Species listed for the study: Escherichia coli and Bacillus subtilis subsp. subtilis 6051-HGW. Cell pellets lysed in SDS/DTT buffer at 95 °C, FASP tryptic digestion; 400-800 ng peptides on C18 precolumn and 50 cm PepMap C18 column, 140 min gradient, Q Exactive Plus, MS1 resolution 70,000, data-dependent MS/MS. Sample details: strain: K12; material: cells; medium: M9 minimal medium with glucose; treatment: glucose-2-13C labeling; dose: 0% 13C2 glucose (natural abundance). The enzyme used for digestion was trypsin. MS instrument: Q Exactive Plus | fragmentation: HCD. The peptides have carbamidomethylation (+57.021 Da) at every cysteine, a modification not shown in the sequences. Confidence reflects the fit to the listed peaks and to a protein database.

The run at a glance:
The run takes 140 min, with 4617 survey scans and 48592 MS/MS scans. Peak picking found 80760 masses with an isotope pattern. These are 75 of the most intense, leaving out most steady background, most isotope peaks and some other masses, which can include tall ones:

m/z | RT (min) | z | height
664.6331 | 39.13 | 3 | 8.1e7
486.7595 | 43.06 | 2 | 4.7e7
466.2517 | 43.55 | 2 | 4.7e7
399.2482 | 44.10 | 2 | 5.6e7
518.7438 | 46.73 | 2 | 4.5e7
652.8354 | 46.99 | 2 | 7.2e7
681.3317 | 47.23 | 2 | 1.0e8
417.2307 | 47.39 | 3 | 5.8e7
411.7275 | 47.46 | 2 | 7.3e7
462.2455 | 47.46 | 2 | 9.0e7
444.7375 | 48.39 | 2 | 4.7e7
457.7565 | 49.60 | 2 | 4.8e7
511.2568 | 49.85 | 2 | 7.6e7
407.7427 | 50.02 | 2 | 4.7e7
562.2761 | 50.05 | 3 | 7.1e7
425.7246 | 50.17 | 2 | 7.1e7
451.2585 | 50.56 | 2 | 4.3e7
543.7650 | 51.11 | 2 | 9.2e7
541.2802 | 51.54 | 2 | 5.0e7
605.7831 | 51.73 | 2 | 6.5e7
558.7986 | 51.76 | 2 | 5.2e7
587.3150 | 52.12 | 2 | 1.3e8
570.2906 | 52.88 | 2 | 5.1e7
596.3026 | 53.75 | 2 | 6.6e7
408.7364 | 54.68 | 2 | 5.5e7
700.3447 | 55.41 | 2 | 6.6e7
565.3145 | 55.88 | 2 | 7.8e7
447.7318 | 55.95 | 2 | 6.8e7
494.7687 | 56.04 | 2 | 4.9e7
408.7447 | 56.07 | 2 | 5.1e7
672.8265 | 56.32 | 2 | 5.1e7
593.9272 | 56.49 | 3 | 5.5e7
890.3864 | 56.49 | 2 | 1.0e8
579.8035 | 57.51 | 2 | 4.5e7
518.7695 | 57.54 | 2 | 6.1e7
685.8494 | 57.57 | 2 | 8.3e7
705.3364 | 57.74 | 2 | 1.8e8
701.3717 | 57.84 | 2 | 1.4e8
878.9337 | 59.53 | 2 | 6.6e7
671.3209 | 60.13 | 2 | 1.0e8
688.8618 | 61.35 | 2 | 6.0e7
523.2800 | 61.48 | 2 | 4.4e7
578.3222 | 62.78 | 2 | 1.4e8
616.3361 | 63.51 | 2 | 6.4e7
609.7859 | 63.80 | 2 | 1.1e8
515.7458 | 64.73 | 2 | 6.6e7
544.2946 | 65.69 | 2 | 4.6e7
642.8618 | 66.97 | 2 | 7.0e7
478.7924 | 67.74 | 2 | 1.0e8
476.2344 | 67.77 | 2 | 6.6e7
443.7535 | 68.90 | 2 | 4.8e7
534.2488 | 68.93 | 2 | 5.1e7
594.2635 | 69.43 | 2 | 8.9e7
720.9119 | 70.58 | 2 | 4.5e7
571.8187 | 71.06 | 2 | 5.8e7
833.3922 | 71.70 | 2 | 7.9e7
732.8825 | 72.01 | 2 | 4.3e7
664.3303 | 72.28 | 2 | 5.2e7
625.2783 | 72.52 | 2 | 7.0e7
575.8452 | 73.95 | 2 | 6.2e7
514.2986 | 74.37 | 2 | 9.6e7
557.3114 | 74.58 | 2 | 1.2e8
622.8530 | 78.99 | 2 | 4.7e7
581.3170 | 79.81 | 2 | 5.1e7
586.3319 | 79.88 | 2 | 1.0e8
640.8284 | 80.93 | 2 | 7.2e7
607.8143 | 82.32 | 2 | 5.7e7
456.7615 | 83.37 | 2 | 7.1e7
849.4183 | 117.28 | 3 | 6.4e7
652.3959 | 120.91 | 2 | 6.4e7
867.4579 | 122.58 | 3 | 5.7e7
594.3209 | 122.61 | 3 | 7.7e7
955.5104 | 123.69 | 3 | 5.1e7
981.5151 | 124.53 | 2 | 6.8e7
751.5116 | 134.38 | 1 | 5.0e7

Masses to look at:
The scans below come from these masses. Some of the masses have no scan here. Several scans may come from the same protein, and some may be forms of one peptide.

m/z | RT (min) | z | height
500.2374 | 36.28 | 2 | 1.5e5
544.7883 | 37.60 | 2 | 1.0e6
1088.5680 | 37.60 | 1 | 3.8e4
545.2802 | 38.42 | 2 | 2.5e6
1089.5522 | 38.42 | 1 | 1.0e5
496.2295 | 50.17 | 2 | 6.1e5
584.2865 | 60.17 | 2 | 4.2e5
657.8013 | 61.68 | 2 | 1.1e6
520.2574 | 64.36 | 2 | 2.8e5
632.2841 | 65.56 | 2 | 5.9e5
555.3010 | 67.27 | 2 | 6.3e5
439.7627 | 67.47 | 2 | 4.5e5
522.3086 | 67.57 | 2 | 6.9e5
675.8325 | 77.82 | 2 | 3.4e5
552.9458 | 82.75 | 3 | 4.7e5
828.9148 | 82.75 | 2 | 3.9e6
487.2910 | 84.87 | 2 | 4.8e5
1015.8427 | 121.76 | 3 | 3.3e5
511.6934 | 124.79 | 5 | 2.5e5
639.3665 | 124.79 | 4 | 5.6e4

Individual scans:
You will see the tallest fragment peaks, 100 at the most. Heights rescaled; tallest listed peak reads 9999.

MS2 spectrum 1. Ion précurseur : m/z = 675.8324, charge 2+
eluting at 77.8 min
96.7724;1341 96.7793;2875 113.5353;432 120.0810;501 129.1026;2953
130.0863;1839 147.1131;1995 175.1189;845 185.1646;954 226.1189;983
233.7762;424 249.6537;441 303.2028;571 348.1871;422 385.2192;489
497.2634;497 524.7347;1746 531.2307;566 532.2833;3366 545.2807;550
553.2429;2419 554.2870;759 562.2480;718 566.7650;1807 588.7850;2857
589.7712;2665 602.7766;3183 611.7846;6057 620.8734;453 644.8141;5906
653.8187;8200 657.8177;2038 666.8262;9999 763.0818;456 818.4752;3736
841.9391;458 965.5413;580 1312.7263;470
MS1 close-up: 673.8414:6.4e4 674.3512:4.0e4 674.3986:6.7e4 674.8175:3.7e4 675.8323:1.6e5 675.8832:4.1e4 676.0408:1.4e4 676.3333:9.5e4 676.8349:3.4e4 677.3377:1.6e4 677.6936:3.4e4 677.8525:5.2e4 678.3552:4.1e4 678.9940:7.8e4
Peptide matches: unassigned

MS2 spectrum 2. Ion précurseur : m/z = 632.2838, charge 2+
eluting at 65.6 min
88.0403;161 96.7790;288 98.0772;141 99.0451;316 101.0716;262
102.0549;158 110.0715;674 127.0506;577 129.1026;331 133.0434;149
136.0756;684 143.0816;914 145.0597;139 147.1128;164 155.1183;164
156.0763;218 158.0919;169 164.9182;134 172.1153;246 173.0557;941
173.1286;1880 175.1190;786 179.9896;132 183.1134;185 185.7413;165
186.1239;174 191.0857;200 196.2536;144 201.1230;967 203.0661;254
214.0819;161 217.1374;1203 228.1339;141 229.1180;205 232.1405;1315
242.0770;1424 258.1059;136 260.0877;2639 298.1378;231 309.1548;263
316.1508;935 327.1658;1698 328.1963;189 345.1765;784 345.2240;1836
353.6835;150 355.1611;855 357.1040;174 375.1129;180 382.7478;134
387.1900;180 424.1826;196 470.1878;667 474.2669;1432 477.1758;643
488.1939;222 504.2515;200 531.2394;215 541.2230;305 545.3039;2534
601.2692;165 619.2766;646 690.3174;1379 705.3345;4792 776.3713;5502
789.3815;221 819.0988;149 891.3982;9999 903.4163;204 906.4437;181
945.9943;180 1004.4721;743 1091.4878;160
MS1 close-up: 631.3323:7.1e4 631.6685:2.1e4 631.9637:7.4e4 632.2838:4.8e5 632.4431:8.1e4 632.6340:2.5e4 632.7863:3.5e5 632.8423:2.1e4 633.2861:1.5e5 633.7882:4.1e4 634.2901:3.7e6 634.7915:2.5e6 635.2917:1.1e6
Peptide matches:
* GDSLDACAELGR (prob. 0.99)
Protein: PEP-dependent dihydroxyacetone kinase, dihydroxyacetone-binding subunit DhaK (dhaK, P76015)
Marked peaks: y1 175.1190 | y2 232.1405 | y3 345.2240 | y4 474.2669 | y5 545.3039 | y6 705.3345 | y7 776.3713 | y8 891.3982 | b2 173.0557 | b3 260.0877 | b5 488.1939 | y1-NH3 158.0919 | y3-NH3 328.1963 | b3-H2O 242.0770 | b4-H2O 355.1611 | b5-H2O 470.1878 | b6-H2O 541.2230 | a2 145.0597 | int. SL-CO 173.1286 | int. SL-H2O 183.1134 | int. SL 201.1230 | int. DS 203.0661 | int. LD 229.1180 | int. DSL-H2O 298.1378 | int. DSL 316.1508 | int. SLDA 387.1900 | imm D 88.0403 | imm E 102.0549 | imm C(cam) 133.0434
Probable second peptide in the scan: MIQEQTM(ox)LNVADNSGAR, 3+, precursor 631.96. Ions: y5 504.2515 | y6 619.2766 | y7 690.3174 | y8 789.3815

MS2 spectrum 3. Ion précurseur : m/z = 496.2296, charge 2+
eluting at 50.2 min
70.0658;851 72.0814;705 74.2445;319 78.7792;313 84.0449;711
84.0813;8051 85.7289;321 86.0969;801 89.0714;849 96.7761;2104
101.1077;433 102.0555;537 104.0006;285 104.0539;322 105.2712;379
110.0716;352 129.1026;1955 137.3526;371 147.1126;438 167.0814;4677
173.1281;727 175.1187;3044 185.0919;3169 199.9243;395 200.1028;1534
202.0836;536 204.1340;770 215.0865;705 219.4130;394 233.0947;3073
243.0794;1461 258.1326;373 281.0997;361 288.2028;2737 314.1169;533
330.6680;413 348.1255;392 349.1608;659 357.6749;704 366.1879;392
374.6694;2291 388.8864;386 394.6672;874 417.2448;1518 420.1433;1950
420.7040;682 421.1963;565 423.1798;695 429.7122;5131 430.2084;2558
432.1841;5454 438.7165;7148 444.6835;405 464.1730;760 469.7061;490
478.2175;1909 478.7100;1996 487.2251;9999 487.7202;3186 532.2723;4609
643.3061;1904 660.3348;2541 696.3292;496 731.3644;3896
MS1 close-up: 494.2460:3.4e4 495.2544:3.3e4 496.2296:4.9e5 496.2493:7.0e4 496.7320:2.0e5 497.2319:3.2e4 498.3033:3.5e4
Peptide matches:
* EMAQDELR (prob. 0.99)
Protein: Peptide chain release factor 1 (prfA, P0A7I2)
Marked peaks: y1 175.1187 | y2 288.2028 | y3 417.2448 | y4 532.2723 | y5 660.3348 | y5++ 330.6680 | y6 731.3644 | y6++ 366.1879 | y5-NH3 643.3061 | y6-NH3++ 357.6749 | b2-H2O 243.0794 | b3-H2O 314.1169 | a1 102.0555 | a2 233.0947 | precursor-H2O++ 487.2251 | precursor-NH3++ 487.7202 | imm E-H2O 84.0449 | imm L/I 86.0969 | imm M 104.0539

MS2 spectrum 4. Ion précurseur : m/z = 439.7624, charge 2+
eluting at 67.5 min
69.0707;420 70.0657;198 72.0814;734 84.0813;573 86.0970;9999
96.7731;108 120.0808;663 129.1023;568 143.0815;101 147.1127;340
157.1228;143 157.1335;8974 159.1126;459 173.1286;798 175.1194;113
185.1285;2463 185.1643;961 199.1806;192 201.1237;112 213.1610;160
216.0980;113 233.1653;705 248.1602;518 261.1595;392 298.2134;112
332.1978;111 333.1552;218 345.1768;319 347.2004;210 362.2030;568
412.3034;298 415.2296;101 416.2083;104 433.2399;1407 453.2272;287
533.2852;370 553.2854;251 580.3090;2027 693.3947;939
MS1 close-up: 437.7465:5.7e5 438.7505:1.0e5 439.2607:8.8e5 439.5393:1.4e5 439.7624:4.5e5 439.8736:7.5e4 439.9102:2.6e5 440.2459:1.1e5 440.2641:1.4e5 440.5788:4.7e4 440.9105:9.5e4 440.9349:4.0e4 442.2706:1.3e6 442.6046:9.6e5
Peptide matches:
* AIIFANTK picked at isotope +1 (prob. 0.90)
Protein: ATP-dependent RNA helicase RhlB (rhlB, Q8XAT4)
Marked peaks: y1 147.1127 | y2 248.1602 | y3 362.2030 | y4 433.2399 | y5 580.3090 | y6 693.3947 | y6++ 347.2004 | b2 185.1285 | b3 298.2134 | y1-H2O 129.1023 | y3-NH3 345.1768 | y4-H2O 415.2296 | a2 157.1335 | int. NT 216.0980 | int. IF-CO 233.1653 | int. IF 261.1595 | int. IFA 332.1978 | int. FAN 333.1552 | imm K-NH3 84.0813 | imm L/I 86.0970 | imm F 120.0808

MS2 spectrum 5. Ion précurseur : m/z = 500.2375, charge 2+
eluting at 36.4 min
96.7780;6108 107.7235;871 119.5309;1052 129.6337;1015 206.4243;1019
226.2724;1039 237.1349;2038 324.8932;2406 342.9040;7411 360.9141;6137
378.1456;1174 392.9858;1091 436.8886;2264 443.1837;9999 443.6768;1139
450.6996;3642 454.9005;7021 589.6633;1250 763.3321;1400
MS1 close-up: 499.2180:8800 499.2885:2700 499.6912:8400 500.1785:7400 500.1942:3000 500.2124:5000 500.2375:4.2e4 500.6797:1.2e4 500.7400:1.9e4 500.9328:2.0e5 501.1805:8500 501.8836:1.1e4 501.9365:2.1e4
Peptide matches:
* VHEAQMER (prob. 0.90)
Protein: Relaxosome protein TraM (traM, P10026)
Marked peaks: y6 763.3321 | y7++ 450.6996 | b2 237.1349

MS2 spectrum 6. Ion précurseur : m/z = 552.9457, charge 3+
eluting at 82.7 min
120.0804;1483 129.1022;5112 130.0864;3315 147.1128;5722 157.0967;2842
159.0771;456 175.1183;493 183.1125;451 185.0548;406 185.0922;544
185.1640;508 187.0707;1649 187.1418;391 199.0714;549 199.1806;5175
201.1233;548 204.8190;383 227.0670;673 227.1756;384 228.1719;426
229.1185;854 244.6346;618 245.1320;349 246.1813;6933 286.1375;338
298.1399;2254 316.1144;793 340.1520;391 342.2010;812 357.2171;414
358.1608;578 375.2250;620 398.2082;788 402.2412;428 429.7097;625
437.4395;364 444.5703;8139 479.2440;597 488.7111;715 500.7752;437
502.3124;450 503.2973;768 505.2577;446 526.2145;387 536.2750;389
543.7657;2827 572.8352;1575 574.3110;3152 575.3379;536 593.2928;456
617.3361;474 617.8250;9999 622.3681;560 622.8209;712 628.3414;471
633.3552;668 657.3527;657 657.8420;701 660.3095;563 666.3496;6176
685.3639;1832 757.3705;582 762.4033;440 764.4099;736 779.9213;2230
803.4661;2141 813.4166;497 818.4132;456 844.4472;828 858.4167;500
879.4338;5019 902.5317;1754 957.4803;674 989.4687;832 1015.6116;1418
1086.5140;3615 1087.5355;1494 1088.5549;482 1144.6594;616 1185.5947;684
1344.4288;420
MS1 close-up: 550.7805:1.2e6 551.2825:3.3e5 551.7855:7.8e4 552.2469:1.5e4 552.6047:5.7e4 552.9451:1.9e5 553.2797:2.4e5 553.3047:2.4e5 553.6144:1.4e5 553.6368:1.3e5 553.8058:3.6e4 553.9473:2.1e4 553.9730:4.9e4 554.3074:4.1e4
Peptide matches:
* (pyro)-QDVPSFRPGDTVEVK (prob. 0.99)
Protein: Large ribosomal subunit protein bL19 (rplS, P0A7K8)
Marked peaks: y1 147.1128 | y2 246.1813 | y3 375.2250 | y5 575.3379 | y8 844.4472 | y9++ 500.7752 | y10++ 574.3110 | y11++ 617.8250 | y12++ 666.3496 | y12+++ 444.5703 | b2 227.0670 | y1-H2O 129.1022 | y1-NH3 130.0864 | y2-H2O 228.1719 | y3-H2O 357.2171 | y12-H2O++ 657.3527 | y12-NH3++ 657.8420 | a2 199.0714 | a3 298.1399 | imm F 120.0804
Probable second peptide in the scan: VGEEVEIVGIKETQK, 3+, precursor 553.30. Ions: b2 157.0967 | b3 286.1375 | y5 633.3552 | y7 803.4661 | y8 902.5317 | y9 1015.6116 | y10 1144.6594

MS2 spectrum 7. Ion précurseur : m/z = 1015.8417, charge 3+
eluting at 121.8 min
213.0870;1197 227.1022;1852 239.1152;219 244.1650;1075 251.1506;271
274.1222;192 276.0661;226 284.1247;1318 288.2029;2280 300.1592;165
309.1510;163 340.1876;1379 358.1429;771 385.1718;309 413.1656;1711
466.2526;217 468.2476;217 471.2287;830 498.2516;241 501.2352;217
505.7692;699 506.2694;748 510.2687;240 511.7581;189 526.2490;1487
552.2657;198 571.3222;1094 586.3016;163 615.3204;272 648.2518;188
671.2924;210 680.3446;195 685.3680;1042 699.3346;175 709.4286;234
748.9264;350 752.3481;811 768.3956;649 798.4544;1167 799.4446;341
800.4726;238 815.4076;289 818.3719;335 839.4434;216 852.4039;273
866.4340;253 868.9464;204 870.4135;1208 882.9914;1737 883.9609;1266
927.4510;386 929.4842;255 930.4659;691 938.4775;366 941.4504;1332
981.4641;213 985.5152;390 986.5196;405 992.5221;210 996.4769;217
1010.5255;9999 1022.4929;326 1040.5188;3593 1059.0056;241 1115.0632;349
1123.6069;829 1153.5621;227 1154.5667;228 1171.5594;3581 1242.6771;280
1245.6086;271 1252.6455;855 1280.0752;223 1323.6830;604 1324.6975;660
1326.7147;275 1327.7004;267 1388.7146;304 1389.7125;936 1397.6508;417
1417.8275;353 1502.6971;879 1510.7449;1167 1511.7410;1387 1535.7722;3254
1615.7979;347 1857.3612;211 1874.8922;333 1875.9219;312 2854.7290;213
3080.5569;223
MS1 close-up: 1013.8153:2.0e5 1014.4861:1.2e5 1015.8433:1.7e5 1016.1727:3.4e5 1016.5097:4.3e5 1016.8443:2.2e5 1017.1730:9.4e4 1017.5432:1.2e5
Peptide matches:
* IHTSACTVAVMPELPDAELPDINPADLR (prob. 0.99)
Protein: Peptide chain release factor 1 (prfA, P0A7I2)
Marked peaks: y2 288.2029 | y5 571.3222 | y6 685.3680 | y7 798.4544 | y9 1010.5255 | y9++ 505.7692 | y10 1123.6069 | y11 1252.6455 | y12 1323.6830 | y14 1535.7722 | y14++ 768.3956 | b2 251.1506 | b5 510.2687 | b8 870.4135 | b9 941.4504 | b9++ 471.2287 | b10 1040.5188 | b11 1171.5594 | b13 1397.6508 | b13++ 699.3346 | b14 1510.7449 | y9-H2O 992.5221 | b8-H2O 852.4039 | b10-H2O 1022.4929 | b10-H2O++ 511.7581 | b11-H2O 1153.5621 | int. PD 213.0870 | int. PE 227.1022 | int. HT 239.1152 | int. PDA 284.1247 | int. PEL 340.1876 | int. MPE 358.1429 | int. PDAE 413.1656 | int. PDAEL 526.2490 | int. PELPD 552.2657 | y9++ M+1 506.2694 | b11-H2O M+1 1154.5667 | y12 M+1 1324.6975 | b14 M+1 1511.7410

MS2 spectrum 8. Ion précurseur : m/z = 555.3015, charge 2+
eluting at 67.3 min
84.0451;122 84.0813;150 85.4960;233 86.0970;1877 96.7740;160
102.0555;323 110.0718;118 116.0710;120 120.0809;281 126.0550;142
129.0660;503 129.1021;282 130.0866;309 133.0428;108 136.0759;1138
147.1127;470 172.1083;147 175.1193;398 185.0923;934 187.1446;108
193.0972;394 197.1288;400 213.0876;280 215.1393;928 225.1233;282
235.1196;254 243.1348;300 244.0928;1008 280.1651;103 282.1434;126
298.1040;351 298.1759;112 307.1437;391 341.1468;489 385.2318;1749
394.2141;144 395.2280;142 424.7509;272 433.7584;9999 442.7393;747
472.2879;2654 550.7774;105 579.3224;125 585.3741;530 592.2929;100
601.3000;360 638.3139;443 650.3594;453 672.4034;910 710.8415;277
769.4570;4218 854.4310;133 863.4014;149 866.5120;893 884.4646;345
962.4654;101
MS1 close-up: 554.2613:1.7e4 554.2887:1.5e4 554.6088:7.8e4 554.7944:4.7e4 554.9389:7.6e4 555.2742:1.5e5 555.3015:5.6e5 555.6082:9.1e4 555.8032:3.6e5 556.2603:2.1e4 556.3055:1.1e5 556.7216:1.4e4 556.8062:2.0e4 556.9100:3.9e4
Peptide matches:
* AGDPPSIPLSR (prob. 0.99)
Protein: tRNA uridine 5-carboxymethylaminomethyl modification enzyme MnmG (mnmG, P0A6U3)
Marked peaks: y1 175.1193 | y4 472.2879 | y5 585.3741 | y6 672.4034 | y7 769.4570 | y7++ 385.2318 | y8 866.5120 | y8++ 433.7584 | b2 129.0660 | b3 244.0928 | b4 341.1468 | b7 638.3139 | y8-H2O++ 424.7509 | int. PS 185.0923 | int. DP 213.0876 | int. PSI-H2O 280.1651 | int. PPS 282.1434 | int. PSI 298.1759 | int. PPSI 395.2280 | imm L/I 86.0970

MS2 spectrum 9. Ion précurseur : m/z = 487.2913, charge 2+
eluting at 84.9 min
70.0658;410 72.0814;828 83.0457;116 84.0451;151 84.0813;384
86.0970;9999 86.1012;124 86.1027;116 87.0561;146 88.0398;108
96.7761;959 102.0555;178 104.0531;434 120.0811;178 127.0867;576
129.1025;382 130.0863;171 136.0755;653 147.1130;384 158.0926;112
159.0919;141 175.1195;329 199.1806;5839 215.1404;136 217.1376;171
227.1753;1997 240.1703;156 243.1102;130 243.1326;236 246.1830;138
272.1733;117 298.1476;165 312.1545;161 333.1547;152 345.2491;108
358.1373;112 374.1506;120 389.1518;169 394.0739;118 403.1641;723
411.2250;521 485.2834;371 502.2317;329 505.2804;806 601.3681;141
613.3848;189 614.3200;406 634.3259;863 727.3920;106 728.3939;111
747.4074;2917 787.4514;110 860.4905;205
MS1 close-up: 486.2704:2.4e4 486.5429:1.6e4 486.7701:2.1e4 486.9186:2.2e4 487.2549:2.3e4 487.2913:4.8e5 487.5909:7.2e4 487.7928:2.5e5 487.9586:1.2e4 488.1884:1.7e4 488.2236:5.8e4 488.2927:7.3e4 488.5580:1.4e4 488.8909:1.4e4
Peptide matches:
* LLLECVVK (prob. 0.99)
Protein: Relaxosome protein TraM (traM, P10026)
Marked peaks: y1 147.1130 | y2 246.1830 | y3 345.2491 | y4 505.2804 | y5 634.3259 | y6 747.4074 | y7 860.4905 | b2 227.1753 | y1-H2O 129.1025 | y1-NH3 130.0863 | a2 199.1806 | int. LE-CO 215.1404 | int. LE 243.1326 | int. ECV 389.1518 | int. LEC 403.1641 | int. LECV 502.2317 | imm V 72.0814 | imm E-H2O 84.0451 | imm K-NH3 84.0813 | imm L/I 86.0970 | imm E 102.0555

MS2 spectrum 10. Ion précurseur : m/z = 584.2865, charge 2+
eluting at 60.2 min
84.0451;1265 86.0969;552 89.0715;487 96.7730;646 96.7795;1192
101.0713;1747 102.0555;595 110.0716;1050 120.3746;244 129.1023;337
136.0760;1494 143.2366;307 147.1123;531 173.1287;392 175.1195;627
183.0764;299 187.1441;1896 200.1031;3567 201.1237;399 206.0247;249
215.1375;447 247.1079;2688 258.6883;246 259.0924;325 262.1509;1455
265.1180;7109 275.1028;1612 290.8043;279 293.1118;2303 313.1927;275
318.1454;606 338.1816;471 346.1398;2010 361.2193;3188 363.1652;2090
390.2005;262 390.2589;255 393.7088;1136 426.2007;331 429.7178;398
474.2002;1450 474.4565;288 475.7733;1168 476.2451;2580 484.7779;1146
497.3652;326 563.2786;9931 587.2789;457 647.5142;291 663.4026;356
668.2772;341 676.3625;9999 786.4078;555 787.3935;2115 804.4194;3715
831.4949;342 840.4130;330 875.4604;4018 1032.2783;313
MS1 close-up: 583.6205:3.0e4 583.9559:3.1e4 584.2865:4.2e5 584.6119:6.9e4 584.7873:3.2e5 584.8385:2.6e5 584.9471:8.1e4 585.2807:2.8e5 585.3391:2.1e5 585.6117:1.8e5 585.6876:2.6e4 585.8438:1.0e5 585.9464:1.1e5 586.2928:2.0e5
Peptide matches:
* EYAQLSDVSR (prob. 0.99)
Protein: Peptide chain release factor 1 (prfA, P0A7I2)
Marked peaks: y1 175.1195 | y2 262.1509 | y3 361.2193 | y4 476.2451 | y5 563.2786 | y6 676.3625 | y7 804.4194 | y8 875.4604 | b2 293.1118 | y7-H2O 786.4078 | y7-NH3 787.3935 | y7-H2O++ 393.7088 | y8-NH3++ 429.7178 | b2-H2O 275.1028 | b3-H2O 346.1398 | b4-H2O 474.2002 | b5-H2O 587.2789 | a1 102.0555 | a2 265.1180 | int. LS-CO 173.1287 | int. AQ 200.1031 | int. LS 201.1237 | int. YAQ 363.1652 | imm E-H2O 84.0451 | imm L/I 86.0969 | imm Q 101.0713 | imm Y 136.0760

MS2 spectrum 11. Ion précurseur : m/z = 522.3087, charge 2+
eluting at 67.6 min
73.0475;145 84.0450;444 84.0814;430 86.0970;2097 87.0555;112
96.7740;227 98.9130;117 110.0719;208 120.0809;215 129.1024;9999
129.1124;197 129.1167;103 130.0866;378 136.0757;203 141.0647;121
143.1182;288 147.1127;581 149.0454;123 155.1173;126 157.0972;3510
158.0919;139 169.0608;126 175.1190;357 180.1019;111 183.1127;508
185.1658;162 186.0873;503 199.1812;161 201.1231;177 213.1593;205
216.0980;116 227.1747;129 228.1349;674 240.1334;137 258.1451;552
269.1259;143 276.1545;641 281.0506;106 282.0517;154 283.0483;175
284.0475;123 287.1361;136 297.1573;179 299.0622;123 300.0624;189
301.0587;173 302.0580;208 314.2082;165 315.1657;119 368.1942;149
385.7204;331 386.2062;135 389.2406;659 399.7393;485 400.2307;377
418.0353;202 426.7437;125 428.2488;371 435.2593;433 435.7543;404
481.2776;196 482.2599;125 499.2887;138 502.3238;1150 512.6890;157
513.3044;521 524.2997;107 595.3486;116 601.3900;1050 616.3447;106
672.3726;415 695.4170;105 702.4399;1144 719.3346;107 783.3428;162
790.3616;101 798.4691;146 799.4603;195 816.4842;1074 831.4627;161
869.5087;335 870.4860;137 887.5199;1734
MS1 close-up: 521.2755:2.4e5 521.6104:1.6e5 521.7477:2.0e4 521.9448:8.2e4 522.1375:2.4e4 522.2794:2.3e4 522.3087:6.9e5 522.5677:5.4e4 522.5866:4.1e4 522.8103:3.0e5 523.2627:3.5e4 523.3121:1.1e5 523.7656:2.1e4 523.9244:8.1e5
Peptide matches:
* GVANTVLIEK (prob. 0.99)
Protein: PEP-dependent dihydroxyacetone kinase, dihydroxyacetone-binding subunit DhaK (dhaK, P76015)
Marked peaks: y1 147.1127 | y2 276.1545 | y3 389.2406 | y4 502.3238 | y5 601.3900 | y6 702.4399 | y7 816.4842 | y8 887.5199 | b2 157.0972 | b3 228.1349 | y1-NH3 130.0866 | y2-H2O 258.1451 | y7-H2O 798.4691 | y7-NH3 799.4603 | y7-H2O++ 399.7393 | y7-NH3++ 400.2307 | y8-H2O 869.5087 | y8-NH3 870.4860 | y8-H2O++ 435.2593 | y8-NH3++ 435.7543 | a2 129.1024 | precursor-H2O++ 513.3044 | int. AN-CO 158.0919 | int. TV-H2O 183.1127 | int. VL-CO 185.1658 | int. AN 186.0873 | int. LI-CO 199.1812 | int. TV 201.1231 | int. VL 213.1593 | int. NT 216.0980 | int. LI 227.1747 | int. ANT-H2O 269.1259 | int. ANT 287.1361 | int. NTV-H2O 297.1573 | int. TVL 314.2082 | int. NTV 315.1657 | int. VANT 386.2062 | int. NTVL 428.2488 | imm E-H2O 84.0450 | imm K-NH3 84.0814 | imm L/I 86.0970 | imm N 87.0555

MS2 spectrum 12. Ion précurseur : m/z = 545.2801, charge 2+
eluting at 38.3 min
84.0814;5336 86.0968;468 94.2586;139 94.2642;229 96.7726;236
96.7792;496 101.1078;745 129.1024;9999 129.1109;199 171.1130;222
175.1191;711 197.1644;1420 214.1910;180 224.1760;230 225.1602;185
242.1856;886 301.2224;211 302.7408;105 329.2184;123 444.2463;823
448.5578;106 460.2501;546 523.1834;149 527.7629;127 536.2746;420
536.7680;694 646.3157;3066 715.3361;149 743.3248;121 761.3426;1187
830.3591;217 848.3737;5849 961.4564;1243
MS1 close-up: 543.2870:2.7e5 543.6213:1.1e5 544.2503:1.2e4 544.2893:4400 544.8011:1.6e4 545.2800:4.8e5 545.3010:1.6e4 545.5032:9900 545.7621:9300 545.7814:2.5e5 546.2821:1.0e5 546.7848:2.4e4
Peptide matches:
* KISN(deam)GEGVER (prob. 0.99)
Protein: Large ribosomal subunit protein bL19 (rplS, P0A7K8)
Marked peaks: y1 175.1191 | y4 460.2501 | y6 646.3157 | y7 761.3426 | y8 848.3737 | y9 961.4564 | b2 242.1856 | b3 329.2184 | b4 444.2463 | y7-H2O 743.3248 | y8-H2O 830.3591 | b2-H2O 224.1760 | b2-NH3 225.1602 | a1 101.1078 | a2 214.1910 | a3 301.2224 | precursor-H2O++ 536.2746 | precursor-NH3++ 536.7680 | imm K-NH3 84.0814 | imm L/I 86.0968

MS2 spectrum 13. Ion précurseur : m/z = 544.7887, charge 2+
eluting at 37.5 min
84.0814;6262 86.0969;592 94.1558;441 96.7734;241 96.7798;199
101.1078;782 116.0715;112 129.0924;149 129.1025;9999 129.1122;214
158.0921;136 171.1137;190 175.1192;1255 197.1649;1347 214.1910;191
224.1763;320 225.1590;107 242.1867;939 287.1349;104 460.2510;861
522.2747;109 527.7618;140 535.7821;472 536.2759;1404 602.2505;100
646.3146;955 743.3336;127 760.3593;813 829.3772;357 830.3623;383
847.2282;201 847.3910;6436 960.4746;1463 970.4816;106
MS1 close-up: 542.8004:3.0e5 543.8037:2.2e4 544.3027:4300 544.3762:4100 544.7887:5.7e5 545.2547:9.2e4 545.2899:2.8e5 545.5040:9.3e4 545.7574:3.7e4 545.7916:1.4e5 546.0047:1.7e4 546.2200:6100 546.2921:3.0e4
Compared with scan 12, the neutral mass is about 0.98 Da lighter. Shared peaks include that scan's b2, y1, y4 and y6. Shifted by that mass: scan 12's y7 to 760.3593, y8 to 847.3910, y9 to 960.4746.
Peptide matches:
* KISNGEGVER (prob. 0.99)
Protein: Large ribosomal subunit protein bL19 (rplS, P0A7K8)
Marked peaks: y1 175.1192 | y4 460.2510 | y6 646.3146 | y7 760.3593 | y8 847.3910 | y9 960.4746 | b2 242.1867 | y1-NH3 158.0921 | y2-NH3 287.1349 | y7-NH3 743.3336 | y8-H2O 829.3772 | y8-NH3 830.3623 | b2-H2O 224.1763 | b2-NH3 225.1590 | a1 101.1078 | a2 214.1910 | precursor-H2O++ 535.7821 | precursor-NH3++ 536.2759 | imm K-NH3 84.0814 | imm L/I 86.0969 | imm R 129.1122

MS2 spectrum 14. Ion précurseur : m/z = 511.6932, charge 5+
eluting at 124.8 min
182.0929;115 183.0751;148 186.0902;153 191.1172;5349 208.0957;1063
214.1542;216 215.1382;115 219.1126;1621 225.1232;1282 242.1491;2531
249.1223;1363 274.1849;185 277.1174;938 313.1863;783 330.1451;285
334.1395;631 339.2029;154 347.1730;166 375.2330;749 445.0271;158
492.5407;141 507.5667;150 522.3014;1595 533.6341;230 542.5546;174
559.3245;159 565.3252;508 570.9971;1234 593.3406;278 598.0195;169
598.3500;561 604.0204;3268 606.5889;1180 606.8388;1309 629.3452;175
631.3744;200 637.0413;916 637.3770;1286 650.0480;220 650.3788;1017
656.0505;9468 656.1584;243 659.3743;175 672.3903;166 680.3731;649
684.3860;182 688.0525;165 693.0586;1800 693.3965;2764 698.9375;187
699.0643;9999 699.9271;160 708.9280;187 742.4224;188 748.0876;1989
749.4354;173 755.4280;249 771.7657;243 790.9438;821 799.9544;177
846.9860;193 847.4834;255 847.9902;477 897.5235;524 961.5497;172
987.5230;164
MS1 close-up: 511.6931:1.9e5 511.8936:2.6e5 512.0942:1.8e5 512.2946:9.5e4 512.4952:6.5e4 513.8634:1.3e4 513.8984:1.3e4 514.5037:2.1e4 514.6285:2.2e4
Peptide matches:
* LQAFEGVVIAIRNRGLHSAFTVR (prob. 0.99)
Protein: Large ribosomal subunit protein bL19 (rplS, P0A7K8)
Marked peaks: y2 274.1849 | y3 375.2330 | y4 522.3014 | y5 593.3406 | y6 680.3731 | y9 987.5230 | y11++ 629.3452 | y15+++ 570.9971 | y16+++ 604.0204 | y17+++ 637.0413 | y18+++ 656.0505 | y19+++ 699.0643 | y20+++ 748.0876 | y21+++ 771.7657 | b2 242.1491 | b3 313.1863 | y13-NH3++ 755.4280 | y14-NH3++ 790.9438 | y15-H2O++ 846.9860 | y15-NH3++ 847.4834 | b2-NH3 225.1232 | a2 214.1542 | int. AF-CO 191.1172 | int. AF 219.1126 | int. FT 249.1223 | int. FE 277.1174 | int. FEG 334.1395 | y17+++ M+1 637.3770 | y15-NH3++ M+1 847.9902

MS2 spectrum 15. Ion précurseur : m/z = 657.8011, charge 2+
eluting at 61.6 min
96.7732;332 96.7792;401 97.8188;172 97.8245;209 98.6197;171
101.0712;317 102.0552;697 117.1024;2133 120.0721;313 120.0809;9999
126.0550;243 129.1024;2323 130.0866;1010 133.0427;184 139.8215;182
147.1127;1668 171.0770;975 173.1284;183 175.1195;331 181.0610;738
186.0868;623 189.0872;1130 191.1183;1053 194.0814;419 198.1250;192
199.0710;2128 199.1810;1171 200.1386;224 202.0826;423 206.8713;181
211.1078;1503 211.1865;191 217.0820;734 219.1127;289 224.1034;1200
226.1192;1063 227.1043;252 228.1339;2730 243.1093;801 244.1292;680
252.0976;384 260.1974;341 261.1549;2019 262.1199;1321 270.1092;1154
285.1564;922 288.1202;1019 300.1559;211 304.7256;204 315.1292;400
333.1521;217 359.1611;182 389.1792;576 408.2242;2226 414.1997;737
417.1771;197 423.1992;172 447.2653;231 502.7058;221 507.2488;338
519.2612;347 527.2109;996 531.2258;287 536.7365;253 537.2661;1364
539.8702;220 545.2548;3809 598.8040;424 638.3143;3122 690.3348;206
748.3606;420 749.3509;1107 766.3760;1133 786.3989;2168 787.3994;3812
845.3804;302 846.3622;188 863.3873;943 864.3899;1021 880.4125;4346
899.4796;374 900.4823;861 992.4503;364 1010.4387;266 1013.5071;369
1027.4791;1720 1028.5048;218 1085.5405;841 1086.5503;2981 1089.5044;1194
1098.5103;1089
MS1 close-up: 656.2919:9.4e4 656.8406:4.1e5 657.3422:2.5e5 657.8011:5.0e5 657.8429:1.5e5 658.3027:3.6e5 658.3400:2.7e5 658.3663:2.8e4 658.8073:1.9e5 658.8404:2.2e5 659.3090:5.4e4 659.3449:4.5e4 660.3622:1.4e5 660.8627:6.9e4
Peptide matches:
* ESAFNQTEFNK (prob. 0.99)
Protein: Relaxosome protein TraM (traM, P10026)
Marked peaks: y1 147.1127 | y2 261.1549 | y3 408.2242 | y4 537.2661 | y5 638.3143 | y6 766.3760 | y7 880.4125 | y8 1027.4791 | y9 1098.5103 | b2 217.0820 | b3 288.1202 | y1-H2O 129.1024 | y1-NH3 130.0866 | y2-NH3 244.1292 | y4-H2O 519.2612 | y6-H2O 748.3606 | y6-NH3 749.3509 | y7-NH3 863.3873 | b2-H2O 199.0710 | b3-H2O 270.1092 | b4-H2O 417.1771 | b5-H2O 531.2258 | a1 102.0552 | a2 189.0872 | int. AF-CO 191.1183 | int. AF 219.1127 | int. NQ 243.1093 | int. FN 262.1199 | imm Q 101.0712 | imm F 120.0809 | y7-NH3 M+1 864.3899
Probable second peptide in the scan: VQGEIPENADLK, 2+, precursor 656.84. Ions: b2 228.1339 | y2 260.1974 | b3 285.1564 | b4 414.1997 | y7 786.3989 | y8 899.4796 | y10 1085.5405

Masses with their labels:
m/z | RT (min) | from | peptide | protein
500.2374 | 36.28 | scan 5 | VHEAQMER | traM
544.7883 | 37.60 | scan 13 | KISNGEGVER | rplS
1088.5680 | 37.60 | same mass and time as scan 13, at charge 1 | KISNGEGVER | rplS
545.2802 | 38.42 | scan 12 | KISN(deam)GEGVER | rplS
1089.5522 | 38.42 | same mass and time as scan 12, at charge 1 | KISN(deam)GEGVER | rplS
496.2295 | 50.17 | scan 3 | EMAQDELR | prfA
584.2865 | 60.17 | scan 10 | EYAQLSDVSR | prfA
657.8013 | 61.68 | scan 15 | ESAFNQTEFNK | traM
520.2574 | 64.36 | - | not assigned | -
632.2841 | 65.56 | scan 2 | GDSLDACAELGR | dhaK
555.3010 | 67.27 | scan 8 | AGDPPSIPLSR | mnmG
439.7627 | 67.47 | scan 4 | AIIFANTK picked at isotope +1 | rhlB
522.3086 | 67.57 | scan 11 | GVANTVLIEK | dhaK
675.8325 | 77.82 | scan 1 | not assigned | -
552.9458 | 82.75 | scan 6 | (pyro)-QDVPSFRPGDTVEVK | rplS
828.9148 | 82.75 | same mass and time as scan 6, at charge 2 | (pyro)-QDVPSFRPGDTVEVK | rplS
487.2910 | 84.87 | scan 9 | LLLECVVK | traM
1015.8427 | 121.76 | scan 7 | IHTSACTVAVMPELPDAELPDINPADLR | prfA
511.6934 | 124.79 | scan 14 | LQAFEGVVIAIRNRGLHSAFTVR | rplS
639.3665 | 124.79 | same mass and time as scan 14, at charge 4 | LQAFEGVVIAIRNRGLHSAFTVR | rplS

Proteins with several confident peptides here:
- Scans 2 and 11: 2 peptides of PEP-dependent dihydroxyacetone kinase, dihydroxyacetone-binding subunit DhaK (dhaK, P76015). These scans cover residues 149-158 and 167-178 of its 356 residues.
- Scans 3, 7 and 10: 3 peptides of Peptide chain release factor 1 (prfA, P0A7I2). These scans cover residues 41-50, 76-83 and 196-223 of its 360 residues.
- Scans 5, 9 and 15: 3 peptides of Relaxosome protein TraM (traM, P10026). These scans cover residues 49-56 and 58-76 of its 127 residues.
- Scans 6, 12, 13 and 14: 3 peptides of Large ribosomal subunit protein bL19 (rplS, P0A7K8). These scans cover residues 15-29 and 40-72 of its 115 residues.